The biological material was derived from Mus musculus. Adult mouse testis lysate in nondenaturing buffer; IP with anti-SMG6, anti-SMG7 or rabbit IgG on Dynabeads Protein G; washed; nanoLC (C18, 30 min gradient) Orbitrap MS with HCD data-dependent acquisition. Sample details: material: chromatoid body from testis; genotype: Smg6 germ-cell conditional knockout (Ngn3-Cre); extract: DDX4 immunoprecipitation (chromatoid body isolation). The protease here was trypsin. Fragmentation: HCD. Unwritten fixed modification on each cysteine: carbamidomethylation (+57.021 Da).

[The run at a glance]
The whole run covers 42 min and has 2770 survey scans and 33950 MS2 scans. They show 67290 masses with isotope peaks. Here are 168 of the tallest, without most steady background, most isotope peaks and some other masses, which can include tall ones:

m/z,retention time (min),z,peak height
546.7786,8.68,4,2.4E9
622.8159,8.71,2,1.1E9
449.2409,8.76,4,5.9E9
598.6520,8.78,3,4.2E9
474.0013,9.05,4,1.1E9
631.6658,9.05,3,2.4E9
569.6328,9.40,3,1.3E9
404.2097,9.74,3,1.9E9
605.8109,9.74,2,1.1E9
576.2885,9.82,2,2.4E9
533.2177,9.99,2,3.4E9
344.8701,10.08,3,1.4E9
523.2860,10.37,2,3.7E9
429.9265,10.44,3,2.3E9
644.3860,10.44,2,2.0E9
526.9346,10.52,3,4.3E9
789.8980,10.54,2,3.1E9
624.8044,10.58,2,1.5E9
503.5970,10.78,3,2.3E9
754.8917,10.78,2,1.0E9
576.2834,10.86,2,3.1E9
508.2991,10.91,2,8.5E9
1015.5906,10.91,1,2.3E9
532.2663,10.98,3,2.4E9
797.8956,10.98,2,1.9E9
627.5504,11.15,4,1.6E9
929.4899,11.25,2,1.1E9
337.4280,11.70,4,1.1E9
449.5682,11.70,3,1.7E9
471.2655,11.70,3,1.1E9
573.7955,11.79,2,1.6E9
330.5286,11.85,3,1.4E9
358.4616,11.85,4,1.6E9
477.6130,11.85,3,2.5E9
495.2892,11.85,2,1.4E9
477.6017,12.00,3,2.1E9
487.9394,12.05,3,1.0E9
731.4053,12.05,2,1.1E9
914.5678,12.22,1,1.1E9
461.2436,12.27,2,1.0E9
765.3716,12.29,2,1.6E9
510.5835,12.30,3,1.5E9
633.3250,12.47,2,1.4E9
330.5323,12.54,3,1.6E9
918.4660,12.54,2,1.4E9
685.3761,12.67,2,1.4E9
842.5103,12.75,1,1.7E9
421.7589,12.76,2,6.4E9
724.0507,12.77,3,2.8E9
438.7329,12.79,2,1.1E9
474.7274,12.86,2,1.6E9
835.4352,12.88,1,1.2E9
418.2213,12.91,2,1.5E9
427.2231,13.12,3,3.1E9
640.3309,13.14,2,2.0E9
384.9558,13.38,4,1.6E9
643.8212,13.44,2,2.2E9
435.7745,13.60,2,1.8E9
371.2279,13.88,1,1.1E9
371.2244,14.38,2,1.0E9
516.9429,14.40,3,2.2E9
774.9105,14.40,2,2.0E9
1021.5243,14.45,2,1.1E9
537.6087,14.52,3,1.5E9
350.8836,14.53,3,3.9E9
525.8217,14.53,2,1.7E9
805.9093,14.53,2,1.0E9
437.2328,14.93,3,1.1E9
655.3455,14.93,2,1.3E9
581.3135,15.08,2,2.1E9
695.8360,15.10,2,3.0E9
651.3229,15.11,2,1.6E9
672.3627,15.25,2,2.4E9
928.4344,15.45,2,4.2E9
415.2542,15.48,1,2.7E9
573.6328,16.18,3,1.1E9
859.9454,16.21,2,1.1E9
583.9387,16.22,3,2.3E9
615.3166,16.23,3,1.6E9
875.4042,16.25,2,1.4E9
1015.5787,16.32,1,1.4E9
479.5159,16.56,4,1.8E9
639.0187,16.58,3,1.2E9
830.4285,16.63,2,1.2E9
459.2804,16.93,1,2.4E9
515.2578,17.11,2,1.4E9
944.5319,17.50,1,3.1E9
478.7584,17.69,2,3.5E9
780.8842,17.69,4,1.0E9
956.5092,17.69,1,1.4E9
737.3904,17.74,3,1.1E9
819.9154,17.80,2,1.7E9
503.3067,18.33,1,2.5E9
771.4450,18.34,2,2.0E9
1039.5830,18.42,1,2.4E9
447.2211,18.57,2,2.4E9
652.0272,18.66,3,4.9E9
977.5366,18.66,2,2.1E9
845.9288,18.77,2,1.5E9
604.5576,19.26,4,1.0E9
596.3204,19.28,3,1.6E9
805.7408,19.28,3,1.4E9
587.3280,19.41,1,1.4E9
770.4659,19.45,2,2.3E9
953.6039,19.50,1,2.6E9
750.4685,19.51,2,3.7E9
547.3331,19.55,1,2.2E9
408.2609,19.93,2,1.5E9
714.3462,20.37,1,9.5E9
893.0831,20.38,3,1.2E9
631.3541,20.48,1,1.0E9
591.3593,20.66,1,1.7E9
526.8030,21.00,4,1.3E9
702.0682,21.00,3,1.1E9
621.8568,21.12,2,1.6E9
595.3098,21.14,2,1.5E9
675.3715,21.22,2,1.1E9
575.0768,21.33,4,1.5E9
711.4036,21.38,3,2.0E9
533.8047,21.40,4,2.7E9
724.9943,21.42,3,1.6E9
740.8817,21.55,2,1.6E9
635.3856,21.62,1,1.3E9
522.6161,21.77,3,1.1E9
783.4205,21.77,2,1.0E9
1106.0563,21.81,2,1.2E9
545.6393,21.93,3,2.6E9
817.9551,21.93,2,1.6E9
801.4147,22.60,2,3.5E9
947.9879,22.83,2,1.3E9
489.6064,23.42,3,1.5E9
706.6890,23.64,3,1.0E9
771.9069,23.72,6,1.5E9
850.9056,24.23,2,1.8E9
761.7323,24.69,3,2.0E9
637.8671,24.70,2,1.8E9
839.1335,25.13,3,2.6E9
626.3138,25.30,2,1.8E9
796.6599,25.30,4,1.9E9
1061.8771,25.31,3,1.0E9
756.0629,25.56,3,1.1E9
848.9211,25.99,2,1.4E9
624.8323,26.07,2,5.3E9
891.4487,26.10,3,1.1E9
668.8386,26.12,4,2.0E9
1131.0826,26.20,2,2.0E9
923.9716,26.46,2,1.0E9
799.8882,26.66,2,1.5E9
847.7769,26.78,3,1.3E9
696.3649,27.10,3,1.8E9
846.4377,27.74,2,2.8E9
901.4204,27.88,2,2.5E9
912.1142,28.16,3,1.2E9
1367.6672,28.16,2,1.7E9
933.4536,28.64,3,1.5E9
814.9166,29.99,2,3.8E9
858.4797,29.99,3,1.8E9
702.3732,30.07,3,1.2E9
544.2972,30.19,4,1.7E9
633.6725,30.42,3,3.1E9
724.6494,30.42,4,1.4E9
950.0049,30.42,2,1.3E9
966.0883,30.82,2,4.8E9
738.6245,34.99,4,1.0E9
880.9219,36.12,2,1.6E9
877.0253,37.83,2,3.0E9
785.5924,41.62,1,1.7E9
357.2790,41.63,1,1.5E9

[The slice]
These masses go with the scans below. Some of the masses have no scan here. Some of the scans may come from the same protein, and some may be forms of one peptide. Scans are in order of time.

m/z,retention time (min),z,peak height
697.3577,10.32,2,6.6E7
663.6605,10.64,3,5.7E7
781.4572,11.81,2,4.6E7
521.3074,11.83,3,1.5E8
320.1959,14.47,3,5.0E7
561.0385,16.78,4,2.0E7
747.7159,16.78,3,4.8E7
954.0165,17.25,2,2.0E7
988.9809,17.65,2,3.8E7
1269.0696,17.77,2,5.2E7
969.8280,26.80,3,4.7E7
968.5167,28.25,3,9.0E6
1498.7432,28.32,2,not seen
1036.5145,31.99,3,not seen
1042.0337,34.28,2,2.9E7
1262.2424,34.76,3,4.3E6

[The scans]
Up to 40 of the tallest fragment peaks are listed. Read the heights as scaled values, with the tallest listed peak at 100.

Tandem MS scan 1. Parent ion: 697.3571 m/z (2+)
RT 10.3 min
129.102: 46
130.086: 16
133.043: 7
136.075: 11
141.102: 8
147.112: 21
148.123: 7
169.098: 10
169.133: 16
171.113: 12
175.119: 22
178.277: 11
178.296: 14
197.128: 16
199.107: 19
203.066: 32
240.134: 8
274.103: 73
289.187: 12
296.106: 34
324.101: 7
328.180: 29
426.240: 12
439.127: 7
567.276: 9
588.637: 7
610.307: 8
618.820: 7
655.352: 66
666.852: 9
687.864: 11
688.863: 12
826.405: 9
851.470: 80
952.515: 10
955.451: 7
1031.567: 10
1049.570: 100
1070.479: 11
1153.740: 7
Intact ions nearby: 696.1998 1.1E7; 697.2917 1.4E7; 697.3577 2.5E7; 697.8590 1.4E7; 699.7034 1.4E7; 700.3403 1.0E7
Marked peaks: 1049.570 is y10, 851.470 is y8, 274.103 is b3, 655.352 is y6, 203.066 is b2, 175.119 is y1, 199.107 is int. PT, 169.133 is int. PV-CO, 197.128 is int. PV, 171.113 is int. PT-CO, 426.240 is y8 2+, 1031.567 is y10-H2O, 952.515 is y9, 169.098 is int. AP, 141.102 is int. AP-CO, 240.134 is int. AAP
Best hit: SDAAPTPVPQSAPR
Confidence in the match: 0.99
Protein: Eukaryotic translation initiation factor 2A (Eif2a, Q8BJW6)

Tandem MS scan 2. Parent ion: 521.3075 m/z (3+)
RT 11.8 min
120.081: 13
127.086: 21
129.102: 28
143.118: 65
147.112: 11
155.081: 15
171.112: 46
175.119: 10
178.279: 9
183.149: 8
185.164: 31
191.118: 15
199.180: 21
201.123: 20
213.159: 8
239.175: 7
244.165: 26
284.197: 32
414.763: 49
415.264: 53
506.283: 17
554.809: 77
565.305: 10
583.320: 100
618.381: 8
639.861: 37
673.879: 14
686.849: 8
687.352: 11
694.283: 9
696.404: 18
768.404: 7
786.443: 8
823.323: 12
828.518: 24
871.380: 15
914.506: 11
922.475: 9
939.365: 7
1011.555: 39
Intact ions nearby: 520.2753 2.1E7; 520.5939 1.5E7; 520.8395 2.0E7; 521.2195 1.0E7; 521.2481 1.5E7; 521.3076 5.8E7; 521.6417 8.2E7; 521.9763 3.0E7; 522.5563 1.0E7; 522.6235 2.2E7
Marked peaks: 583.320 is y13 2+, 554.809 is y12 2+, 143.118 is a2, 171.112 is b2, 1011.555 is y11, 639.861 is y14 2+, 284.197 is b3, 185.164 is int. VL-CO, 129.102 is y1-H2O, 244.165 is y2, 127.086 is int. GP-CO, 696.404 is y15 2+, 506.283 is y11 2+, 155.081 is int. GP, 147.112 is y1, 914.506 is y10, 213.159 is int. VL, 786.443 is y8
Best hit: AVLLGPPGAGKGTQAPK
Confidence in the match: 0.99
Protein: Adenylate kinase 2, mitochondrial (Ak2, Q9WTP6)

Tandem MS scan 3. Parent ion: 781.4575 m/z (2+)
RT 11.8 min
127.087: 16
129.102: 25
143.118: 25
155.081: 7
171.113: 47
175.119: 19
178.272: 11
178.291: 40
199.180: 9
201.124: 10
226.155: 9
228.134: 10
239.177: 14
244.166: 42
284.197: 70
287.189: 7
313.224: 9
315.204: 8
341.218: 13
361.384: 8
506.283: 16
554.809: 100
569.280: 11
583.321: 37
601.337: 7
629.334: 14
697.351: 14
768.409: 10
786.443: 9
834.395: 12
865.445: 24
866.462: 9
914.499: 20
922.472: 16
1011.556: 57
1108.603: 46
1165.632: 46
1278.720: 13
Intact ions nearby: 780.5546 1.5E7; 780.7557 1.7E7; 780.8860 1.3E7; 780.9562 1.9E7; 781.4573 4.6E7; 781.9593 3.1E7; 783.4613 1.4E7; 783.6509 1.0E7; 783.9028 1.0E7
The same neutral mass as scan 2, in a different charge state and at about the same time. Shared peaks include that scan's b3, y2, y8, y10, y11, y11 2+, y12 2+ and y13 2+.
Marked peaks: 554.809 is y12 2+, 284.197 is b3, 1011.556 is y11, 171.113 is b2, 1165.632 is y13, 1108.603 is y12, 244.166 is y2, 583.321 is y13 2+, 129.102 is y1-H2O, 143.118 is a2, 914.499 is y10, 506.283 is y11 2+, 127.087 is int. GP-CO, 1278.720 is y14, 226.155 is y2-H2O, 786.443 is y8, 315.204 is y3, 601.337 is y6, 155.081 is int. GP
Best hit: AVLLGPPGAGKGTQAPK
Confidence in the match: 0.99
Protein: Adenylate kinase 2, mitochondrial (Ak2, Q9WTP6)

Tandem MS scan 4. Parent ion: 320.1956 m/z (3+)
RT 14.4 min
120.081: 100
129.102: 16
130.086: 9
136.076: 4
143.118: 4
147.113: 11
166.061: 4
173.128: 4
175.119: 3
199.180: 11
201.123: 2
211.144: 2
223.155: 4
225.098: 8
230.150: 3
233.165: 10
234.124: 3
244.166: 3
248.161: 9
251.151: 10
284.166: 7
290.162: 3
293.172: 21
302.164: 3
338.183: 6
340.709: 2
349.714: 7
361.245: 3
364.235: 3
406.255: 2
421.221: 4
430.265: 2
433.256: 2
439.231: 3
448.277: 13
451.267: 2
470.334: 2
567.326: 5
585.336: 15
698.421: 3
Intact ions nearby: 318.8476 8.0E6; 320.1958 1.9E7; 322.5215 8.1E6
Marked peaks: 120.081 is F immonium, 293.172 is y5 2+, 129.102 is y1-H2O, 585.336 is y5, 448.277 is y4, 147.113 is y1, 233.165 is a2, 251.151 is int. LH, 248.161 is y2, 130.086 is y1-NH3, 225.098 is int. HS, 284.166 is y5-H2O 2+, 349.714 is y6 2+, 338.183 is int. LHS, 567.326 is y5-H2O, 173.128 is int. SL-CO, 223.155 is int. LH-CO, 361.245 is y3, 698.421 is y6, 364.235 is int. LLH, 439.231 is int. HSLT, 230.150 is y2-H2O, 340.709 is y6-H2O 2+, 451.267 is int. LLHS, 201.123 is int. SL, 406.255 is y7 2+, 430.265 is y4-H2O
Best hit: FLLHSLTK
Confidence in the match: 0.99
Protein: Intraflagellar transport protein 122 homolog (Ift122, Q6NWV3)

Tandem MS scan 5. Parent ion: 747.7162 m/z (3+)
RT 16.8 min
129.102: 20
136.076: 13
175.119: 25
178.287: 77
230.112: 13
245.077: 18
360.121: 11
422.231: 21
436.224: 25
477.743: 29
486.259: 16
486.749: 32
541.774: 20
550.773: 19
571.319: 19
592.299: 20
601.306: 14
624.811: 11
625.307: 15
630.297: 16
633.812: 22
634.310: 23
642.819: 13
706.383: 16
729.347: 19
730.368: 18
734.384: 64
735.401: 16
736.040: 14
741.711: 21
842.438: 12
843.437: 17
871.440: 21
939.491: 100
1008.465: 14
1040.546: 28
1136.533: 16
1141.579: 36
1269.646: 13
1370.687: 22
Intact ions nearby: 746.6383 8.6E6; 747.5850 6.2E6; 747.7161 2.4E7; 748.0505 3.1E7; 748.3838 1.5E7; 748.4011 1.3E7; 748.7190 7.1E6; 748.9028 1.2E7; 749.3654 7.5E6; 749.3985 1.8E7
Marked peaks: 939.491 is y7, 734.384 is b6, 1141.579 is y9, 486.749 is b8 2+, 477.743 is b8-H2O 2+, 1040.546 is y8, 175.119 is y1, 436.224 is b7 2+, 1370.687 is y11, 871.440 is b7, 741.711 is precursor-H2O 3+, 541.774 is b9-H2O 2+, 592.299 is b10-H2O 2+, 729.347 is y5, 550.773 is b9 2+, 571.319 is b5, 630.297 is y4, 706.383 is a6, 601.306 is b10 2+, 230.112 is int. TQ, 1269.646 is y10, 136.076 is Y immonium, 642.819 is b11-H2O 2+, 842.438 is y6
Best hit: TRLEAYHTQTTPLVEYYR
Confidence in the match: 0.99
Protein: Adenylate kinase 2, mitochondrial (Ak2, Q9WTP6)

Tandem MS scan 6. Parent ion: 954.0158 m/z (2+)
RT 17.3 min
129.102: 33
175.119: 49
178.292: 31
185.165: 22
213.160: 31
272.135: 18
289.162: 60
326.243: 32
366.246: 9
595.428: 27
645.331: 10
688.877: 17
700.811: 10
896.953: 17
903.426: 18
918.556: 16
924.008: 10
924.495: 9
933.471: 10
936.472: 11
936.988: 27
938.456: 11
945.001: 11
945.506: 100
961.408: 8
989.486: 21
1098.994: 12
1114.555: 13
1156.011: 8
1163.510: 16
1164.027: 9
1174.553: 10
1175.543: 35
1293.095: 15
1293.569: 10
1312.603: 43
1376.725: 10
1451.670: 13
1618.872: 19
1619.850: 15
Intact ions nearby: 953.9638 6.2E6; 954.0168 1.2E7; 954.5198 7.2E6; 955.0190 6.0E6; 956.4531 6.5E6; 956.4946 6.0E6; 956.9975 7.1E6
Marked peaks: 945.506 is precursor-NH3 2+, 289.162 is y2, 175.119 is y1, 1312.603 is y11, 1175.543 is y10, 326.243 is b3, 213.160 is b2, 595.428 is b5, 185.165 is a2, 989.486 is y8, 1618.872 is b14, 272.135 is y2-NH3, 688.877 is b12 2+, 918.556 is b8, 1451.670 is y12-NH3, 645.331 is y5
Best hit: LVLIRHGESAWNLENR
Confidence in the match: 0.99
Protein: Phosphoglycerate mutase 1 (Pgam1, Q9DBJ1)

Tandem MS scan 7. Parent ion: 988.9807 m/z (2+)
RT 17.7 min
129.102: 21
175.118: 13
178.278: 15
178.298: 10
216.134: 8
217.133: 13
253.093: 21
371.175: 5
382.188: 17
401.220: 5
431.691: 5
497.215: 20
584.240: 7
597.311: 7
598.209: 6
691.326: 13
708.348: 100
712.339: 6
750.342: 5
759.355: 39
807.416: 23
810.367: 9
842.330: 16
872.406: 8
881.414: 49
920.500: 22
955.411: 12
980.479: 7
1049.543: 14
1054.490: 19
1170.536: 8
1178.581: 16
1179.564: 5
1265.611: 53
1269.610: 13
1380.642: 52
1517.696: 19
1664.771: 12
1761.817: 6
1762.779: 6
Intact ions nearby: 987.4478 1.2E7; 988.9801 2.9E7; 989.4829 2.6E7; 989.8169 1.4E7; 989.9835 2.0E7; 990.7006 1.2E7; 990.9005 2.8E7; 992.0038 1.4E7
Marked peaks: 708.348 is y5, 1265.611 is y10, 1380.642 is y11, 881.414 is y14 2+, 759.355 is y12 2+, 807.416 is y6, 920.500 is y7, 253.093 is int. HD, 497.215 is int. PFHD, 1517.696 is y12, 382.188 is int. PFH, 1178.581 is y9, 1049.543 is y8, 691.326 is y5-NH3, 1269.610 is b11, 175.118 is y1, 1664.771 is y13, 872.406 is y14-H2O 2+, 1170.536 is b10, 216.134 is b2, 584.240 is int. PFHDS, 597.311 is b5, 712.339 is b6, 1761.817 is y14, 750.342 is y12-H2O 2+, 371.175 is int. PLC
Best hit: SKPFHDSEELVPLCYR
Confidence in the match: 0.99
Protein: Intraflagellar transport protein 122 homolog (Ift122, Q6NWV3)

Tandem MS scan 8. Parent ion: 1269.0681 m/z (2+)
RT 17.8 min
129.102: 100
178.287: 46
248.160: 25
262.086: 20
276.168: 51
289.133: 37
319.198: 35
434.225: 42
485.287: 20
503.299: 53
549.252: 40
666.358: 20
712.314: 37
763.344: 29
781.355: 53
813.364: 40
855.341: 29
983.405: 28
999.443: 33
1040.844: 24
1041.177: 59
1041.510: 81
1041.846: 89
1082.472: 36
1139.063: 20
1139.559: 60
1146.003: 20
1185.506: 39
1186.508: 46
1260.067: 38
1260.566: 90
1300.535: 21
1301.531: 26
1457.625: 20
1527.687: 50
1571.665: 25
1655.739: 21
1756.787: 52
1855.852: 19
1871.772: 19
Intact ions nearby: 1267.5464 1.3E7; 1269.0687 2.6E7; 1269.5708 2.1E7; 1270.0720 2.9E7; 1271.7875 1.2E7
Marked peaks: 1260.566 is precursor-NH3 2+, 781.355 is b6, 1756.787 is y16, 1527.687 is y14, 1260.067 is precursor-H2O 2+, 1082.472 is y9, 763.344 is b6-H2O, 855.341 is y7, 983.405 is y8, 1655.739 is y15, 1855.852 is y17
Best hit: EYTCKVTQGTTSVVQSFNRGDC
Confidence in the match: 0.90
Apparently also in the isolation window: VFKQYANDNGVDGEWTYDDATK (2+, m/z 1268.57): 248.160 is y2, 319.198 is y3, 434.225 is y4, 503.299 is b4, 549.252 is y5, 666.358 is b5, 712.314 is y6, 813.364 is y7, 999.443 is y8, 1185.506 is y10, 1300.535 is y11

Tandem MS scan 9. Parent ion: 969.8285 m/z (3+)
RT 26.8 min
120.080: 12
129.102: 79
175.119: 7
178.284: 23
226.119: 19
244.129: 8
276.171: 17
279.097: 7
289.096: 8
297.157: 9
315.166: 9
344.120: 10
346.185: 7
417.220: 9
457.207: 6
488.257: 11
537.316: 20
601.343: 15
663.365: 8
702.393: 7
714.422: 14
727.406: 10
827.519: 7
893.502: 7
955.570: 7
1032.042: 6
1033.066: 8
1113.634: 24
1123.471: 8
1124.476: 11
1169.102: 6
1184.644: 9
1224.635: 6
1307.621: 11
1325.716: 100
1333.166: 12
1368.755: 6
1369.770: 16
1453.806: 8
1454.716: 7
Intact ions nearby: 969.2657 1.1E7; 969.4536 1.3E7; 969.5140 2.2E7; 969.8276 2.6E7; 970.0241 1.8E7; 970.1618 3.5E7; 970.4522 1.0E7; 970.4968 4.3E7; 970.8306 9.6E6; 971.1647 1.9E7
Marked peaks: 1325.716 is y13, 1113.634 is y11, 226.119 is b2-H2O, 276.171 is int. FK, 601.343 is y6, 714.422 is y7, 120.080 is F immonium, 1124.476 is b9 iso1, 488.257 is y5, 727.406 is y14 2+, 417.220 is y4, 297.157 is b3-H2O, 315.166 is b3, 1123.471 is b9, 663.365 is y13 2+, 289.096 is int. QC, 1453.806 is y14, 244.129 is b2, 827.519 is y8, 175.119 is y1, 955.570 is y9, 279.097 is int. YD, 346.185 is y3, 1032.042 is y19 2+
Best hit: DKAEQCIYDLAFKPDGTQLILAAGNR
Confidence in the match: 0.99
Protein: Intraflagellar transport protein 122 homolog (Ift122, Q6NWV3)
Apparently also in the isolation window: DNNLLGKFDLTGIPPAPR (2+, m/z 969.53): 344.120 is b3, 457.207 is b4, 537.316 is y5, 1368.755 is y13

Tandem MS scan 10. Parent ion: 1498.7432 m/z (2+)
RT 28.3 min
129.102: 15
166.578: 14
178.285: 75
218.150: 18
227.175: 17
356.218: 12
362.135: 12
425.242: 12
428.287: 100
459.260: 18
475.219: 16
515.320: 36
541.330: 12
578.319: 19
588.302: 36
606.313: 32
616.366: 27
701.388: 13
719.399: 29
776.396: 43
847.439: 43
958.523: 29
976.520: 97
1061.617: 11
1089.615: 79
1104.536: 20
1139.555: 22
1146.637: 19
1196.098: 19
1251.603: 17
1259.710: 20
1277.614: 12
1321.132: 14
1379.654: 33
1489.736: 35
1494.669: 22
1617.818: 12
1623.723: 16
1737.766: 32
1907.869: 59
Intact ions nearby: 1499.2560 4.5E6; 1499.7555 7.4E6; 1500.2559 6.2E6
Marked peaks: 428.287 is y4, 976.520 is b8, 1089.615 is b9, 1907.869 is y17, 847.439 is y8, 776.396 is y7, 515.320 is y5, 588.302 is b5-H2O, 1489.736 is precursor-H2O 2+, 1379.654 is y12, 606.313 is b5, 1737.766 is y15, 719.399 is b6, 958.523 is b8-H2O, 616.366 is y6, 1139.555 is y20 2+, 1494.669 is y13, 1104.536 is y10, 1259.710 is b11, 578.319 is a5, 1146.637 is b10, 1196.098 is y21 2+, 218.150 is y2, 227.175 is b2, 1251.603 is y11, 1623.723 is y14, 129.102 is y1-H2O, 1321.132 is y23 2+, 701.388 is b6-H2O, 1277.614 is y22 2+, 425.242 is b4-H2O, 356.218 is b3, 1617.818 is b14, 1061.617 is a9
Best hit: LLESYLKEIGINEDQFQEACTSPLAK
Confidence in the match: 0.90
Protein: Cilia- and flagella-associated protein 36 (Cfap36, Q8C6E0)

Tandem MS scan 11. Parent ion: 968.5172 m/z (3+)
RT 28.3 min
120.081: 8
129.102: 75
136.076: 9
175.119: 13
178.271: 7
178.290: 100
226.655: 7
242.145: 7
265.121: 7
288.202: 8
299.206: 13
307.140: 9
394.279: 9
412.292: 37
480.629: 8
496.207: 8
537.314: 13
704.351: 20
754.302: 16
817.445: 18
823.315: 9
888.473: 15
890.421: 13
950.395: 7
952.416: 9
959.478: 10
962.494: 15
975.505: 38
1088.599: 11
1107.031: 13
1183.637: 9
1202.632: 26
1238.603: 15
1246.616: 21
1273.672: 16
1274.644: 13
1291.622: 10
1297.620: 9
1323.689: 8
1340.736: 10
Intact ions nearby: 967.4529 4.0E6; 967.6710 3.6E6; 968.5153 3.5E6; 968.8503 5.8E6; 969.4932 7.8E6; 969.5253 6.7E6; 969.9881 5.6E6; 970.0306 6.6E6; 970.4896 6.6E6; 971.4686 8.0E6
Marked peaks: 975.505 is y9, 412.292 is b4, 1202.632 is y11, 1246.616 is y24 2+, 704.351 is y6, 817.445 is y7, 1273.672 is y12, 888.473 is y8, 962.494 is precursor-H2O 3+, 299.206 is b3, 175.119 is y1, 1088.599 is y10, 394.279 is b4-H2O, 288.202 is y2
Best hit: GLKIPGLEHASMEGPIANLSALGTEELR
Confidence in the match: 0.90
Protein: Cilia- and flagella-associated protein 36 (Cfap36, Q8C6E0)

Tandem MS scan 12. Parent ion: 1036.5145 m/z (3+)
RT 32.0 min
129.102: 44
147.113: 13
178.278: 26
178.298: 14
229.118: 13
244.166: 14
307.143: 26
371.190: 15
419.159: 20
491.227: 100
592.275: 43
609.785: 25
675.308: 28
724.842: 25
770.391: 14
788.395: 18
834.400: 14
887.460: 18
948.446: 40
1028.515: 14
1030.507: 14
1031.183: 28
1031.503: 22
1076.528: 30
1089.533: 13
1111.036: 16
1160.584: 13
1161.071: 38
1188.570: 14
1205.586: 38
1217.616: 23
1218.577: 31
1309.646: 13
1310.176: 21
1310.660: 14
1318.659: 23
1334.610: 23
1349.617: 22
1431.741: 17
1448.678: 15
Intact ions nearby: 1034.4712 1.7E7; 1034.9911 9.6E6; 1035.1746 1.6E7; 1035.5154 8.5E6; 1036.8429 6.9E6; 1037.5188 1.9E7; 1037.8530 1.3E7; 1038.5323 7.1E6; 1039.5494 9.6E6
Marked peaks: 491.227 is y4, 129.102 is y1-H2O, 592.275 is y5, 948.446 is y8, 1205.586 is y10, 1218.577 is b12, 1076.528 is y9, 675.308 is b7, 307.143 is y2, 724.842 is b14 2+, 609.785 is b12 2+, 1318.659 is y11, 1349.617 is b13, 419.159 is b4, 788.395 is b8, 887.460 is b9, 1431.741 is y12, 1111.036 is y19 2+, 1448.678 is b14, 1030.507 is precursor-H2O 3+, 834.400 is y7, 1188.570 is y10-NH3, 770.391 is b8-H2O, 229.118 is int. VE, 147.113 is y1, 1089.533 is b11, 1160.584 is y20 2+
Best hit: ATMDAGKLVSDEMVVELIEKNLETPSCK
Confidence in the match: 0.99
Protein: Adenylate kinase 2, mitochondrial (Ak2, Q9WTP6)

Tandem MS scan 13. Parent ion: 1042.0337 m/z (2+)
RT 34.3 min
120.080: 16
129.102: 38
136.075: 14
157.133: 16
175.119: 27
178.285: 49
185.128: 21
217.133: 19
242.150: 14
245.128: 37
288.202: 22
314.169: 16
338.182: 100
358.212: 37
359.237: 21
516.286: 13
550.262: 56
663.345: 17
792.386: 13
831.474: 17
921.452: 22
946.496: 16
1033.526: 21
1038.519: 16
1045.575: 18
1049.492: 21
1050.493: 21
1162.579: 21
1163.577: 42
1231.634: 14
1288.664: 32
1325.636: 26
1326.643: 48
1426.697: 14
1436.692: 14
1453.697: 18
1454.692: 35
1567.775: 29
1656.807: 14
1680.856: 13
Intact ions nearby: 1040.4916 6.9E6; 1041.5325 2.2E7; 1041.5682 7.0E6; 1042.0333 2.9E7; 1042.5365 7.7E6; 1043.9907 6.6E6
Marked peaks: 358.212 is int. MLI, 1288.664 is y11, 175.119 is y1, 359.237 is y3, 185.128 is b2, 1033.526 is precursor-NH3 2+, 1045.575 is y9, 831.474 is y7, 157.133 is a2, 314.169 is b3, 946.496 is y8, 1656.807 is y15, 1231.634 is y10
Best hit: AIEISGSHGWVDMLIDIAR
Confidence in the match: 0.99
Protein: Intraflagellar transport protein 122 homolog (Ift122, Q6NWV3)
Apparently also in the isolation window: ASPFLLQYIQEEIPDYR (2+, m/z 1041.54): 338.182 is y2, 550.262 is y4, 663.345 is y5, 792.386 is y6, 1325.636 is y10, 1453.697 is y11

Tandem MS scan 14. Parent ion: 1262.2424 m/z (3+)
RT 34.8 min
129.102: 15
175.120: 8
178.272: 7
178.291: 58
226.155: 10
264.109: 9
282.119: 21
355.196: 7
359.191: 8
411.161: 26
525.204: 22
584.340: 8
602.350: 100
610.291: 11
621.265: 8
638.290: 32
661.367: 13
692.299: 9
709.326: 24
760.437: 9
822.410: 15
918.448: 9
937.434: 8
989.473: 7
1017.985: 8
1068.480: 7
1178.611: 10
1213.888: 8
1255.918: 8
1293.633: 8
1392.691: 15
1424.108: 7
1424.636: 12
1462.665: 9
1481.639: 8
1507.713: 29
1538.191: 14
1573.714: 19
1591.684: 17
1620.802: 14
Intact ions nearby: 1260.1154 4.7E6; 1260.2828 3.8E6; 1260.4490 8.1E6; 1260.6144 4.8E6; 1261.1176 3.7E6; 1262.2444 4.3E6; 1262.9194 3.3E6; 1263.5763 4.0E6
Marked peaks: 602.350 is y5, 638.290 is b6, 411.161 is b4, 709.326 is b7, 525.204 is b5, 282.119 is b3, 129.102 is y1-H2O, 822.410 is b8, 1424.636 is b24-NH3 2+, 610.291 is a6, 226.155 is int. PK, 1178.611 is y11, 264.109 is b3-H2O, 692.299 is b7-NH3, 918.448 is y9, 359.191 is y6 2+, 1293.633 is y12, 621.265 is b6-NH3, 937.434 is b9, 584.340 is y5-H2O, 1424.108 is b24-H2O 2+, 355.196 is int. PKE, 1068.480 is b10
Best hit: SGHENLALDMYTDLCMFEYAKDFLGSGDPKETK isolated at M+2
Confidence in the match: 0.90
Protein: Intraflagellar transport protein 122 homolog (Ift122, Q6NWV3)

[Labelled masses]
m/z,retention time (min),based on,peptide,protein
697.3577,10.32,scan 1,SDAAPTPVPQSAPR,Eif2a
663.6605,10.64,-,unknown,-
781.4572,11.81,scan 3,AVLLGPPGAGKGTQAPK,Ak2
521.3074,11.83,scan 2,AVLLGPPGAGKGTQAPK,Ak2
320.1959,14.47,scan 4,FLLHSLTK,Ift122
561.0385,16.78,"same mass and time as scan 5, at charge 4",TRLEAYHTQTTPLVEYYR,Ak2
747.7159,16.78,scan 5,TRLEAYHTQTTPLVEYYR,Ak2
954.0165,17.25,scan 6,LVLIRHGESAWNLENR,Pgam1
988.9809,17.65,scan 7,SKPFHDSEELVPLCYR,Ift122
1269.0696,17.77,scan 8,EYTCKVTQGTTSVVQSFNRGDC,-
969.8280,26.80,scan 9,DKAEQCIYDLAFKPDGTQLILAAGNR,Ift122
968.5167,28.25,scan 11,GLKIPGLEHASMEGPIANLSALGTEELR,Cfap36
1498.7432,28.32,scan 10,LLESYLKEIGINEDQFQEACTSPLAK,Cfap36
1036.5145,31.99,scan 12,ATMDAGKLVSDEMVVELIEKNLETPSCK,Ak2
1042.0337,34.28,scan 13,AIEISGSHGWVDMLIDIAR,Ift122
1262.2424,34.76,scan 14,SGHENLALDMYTDLCMFEYAKDFLGSGDPKETK isolated at M+2,Ift122

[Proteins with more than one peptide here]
- Scans 2, 3, 5 and 12: 3 peptides of Adenylate kinase 2, mitochondrial (Ak2, Q9WTP6). These scans cover residues 18-34, 66-93 and 185-202 of its 239 residues.
- Scans 4, 7, 9, 13 and 14: 5 peptides of Intraflagellar transport protein 122 homolog (Ift122, Q6NWV3). These scans cover residues 9-34, 657-689, 721-739, 921-928 and 985-1000 of its 1182 residues.
- Scans 10 and 11: 2 peptides of Cilia- and flagella-associated protein 36 (Cfap36, Q8C6E0). These scans cover residues 64-89 and 244-271 of its 343 residues.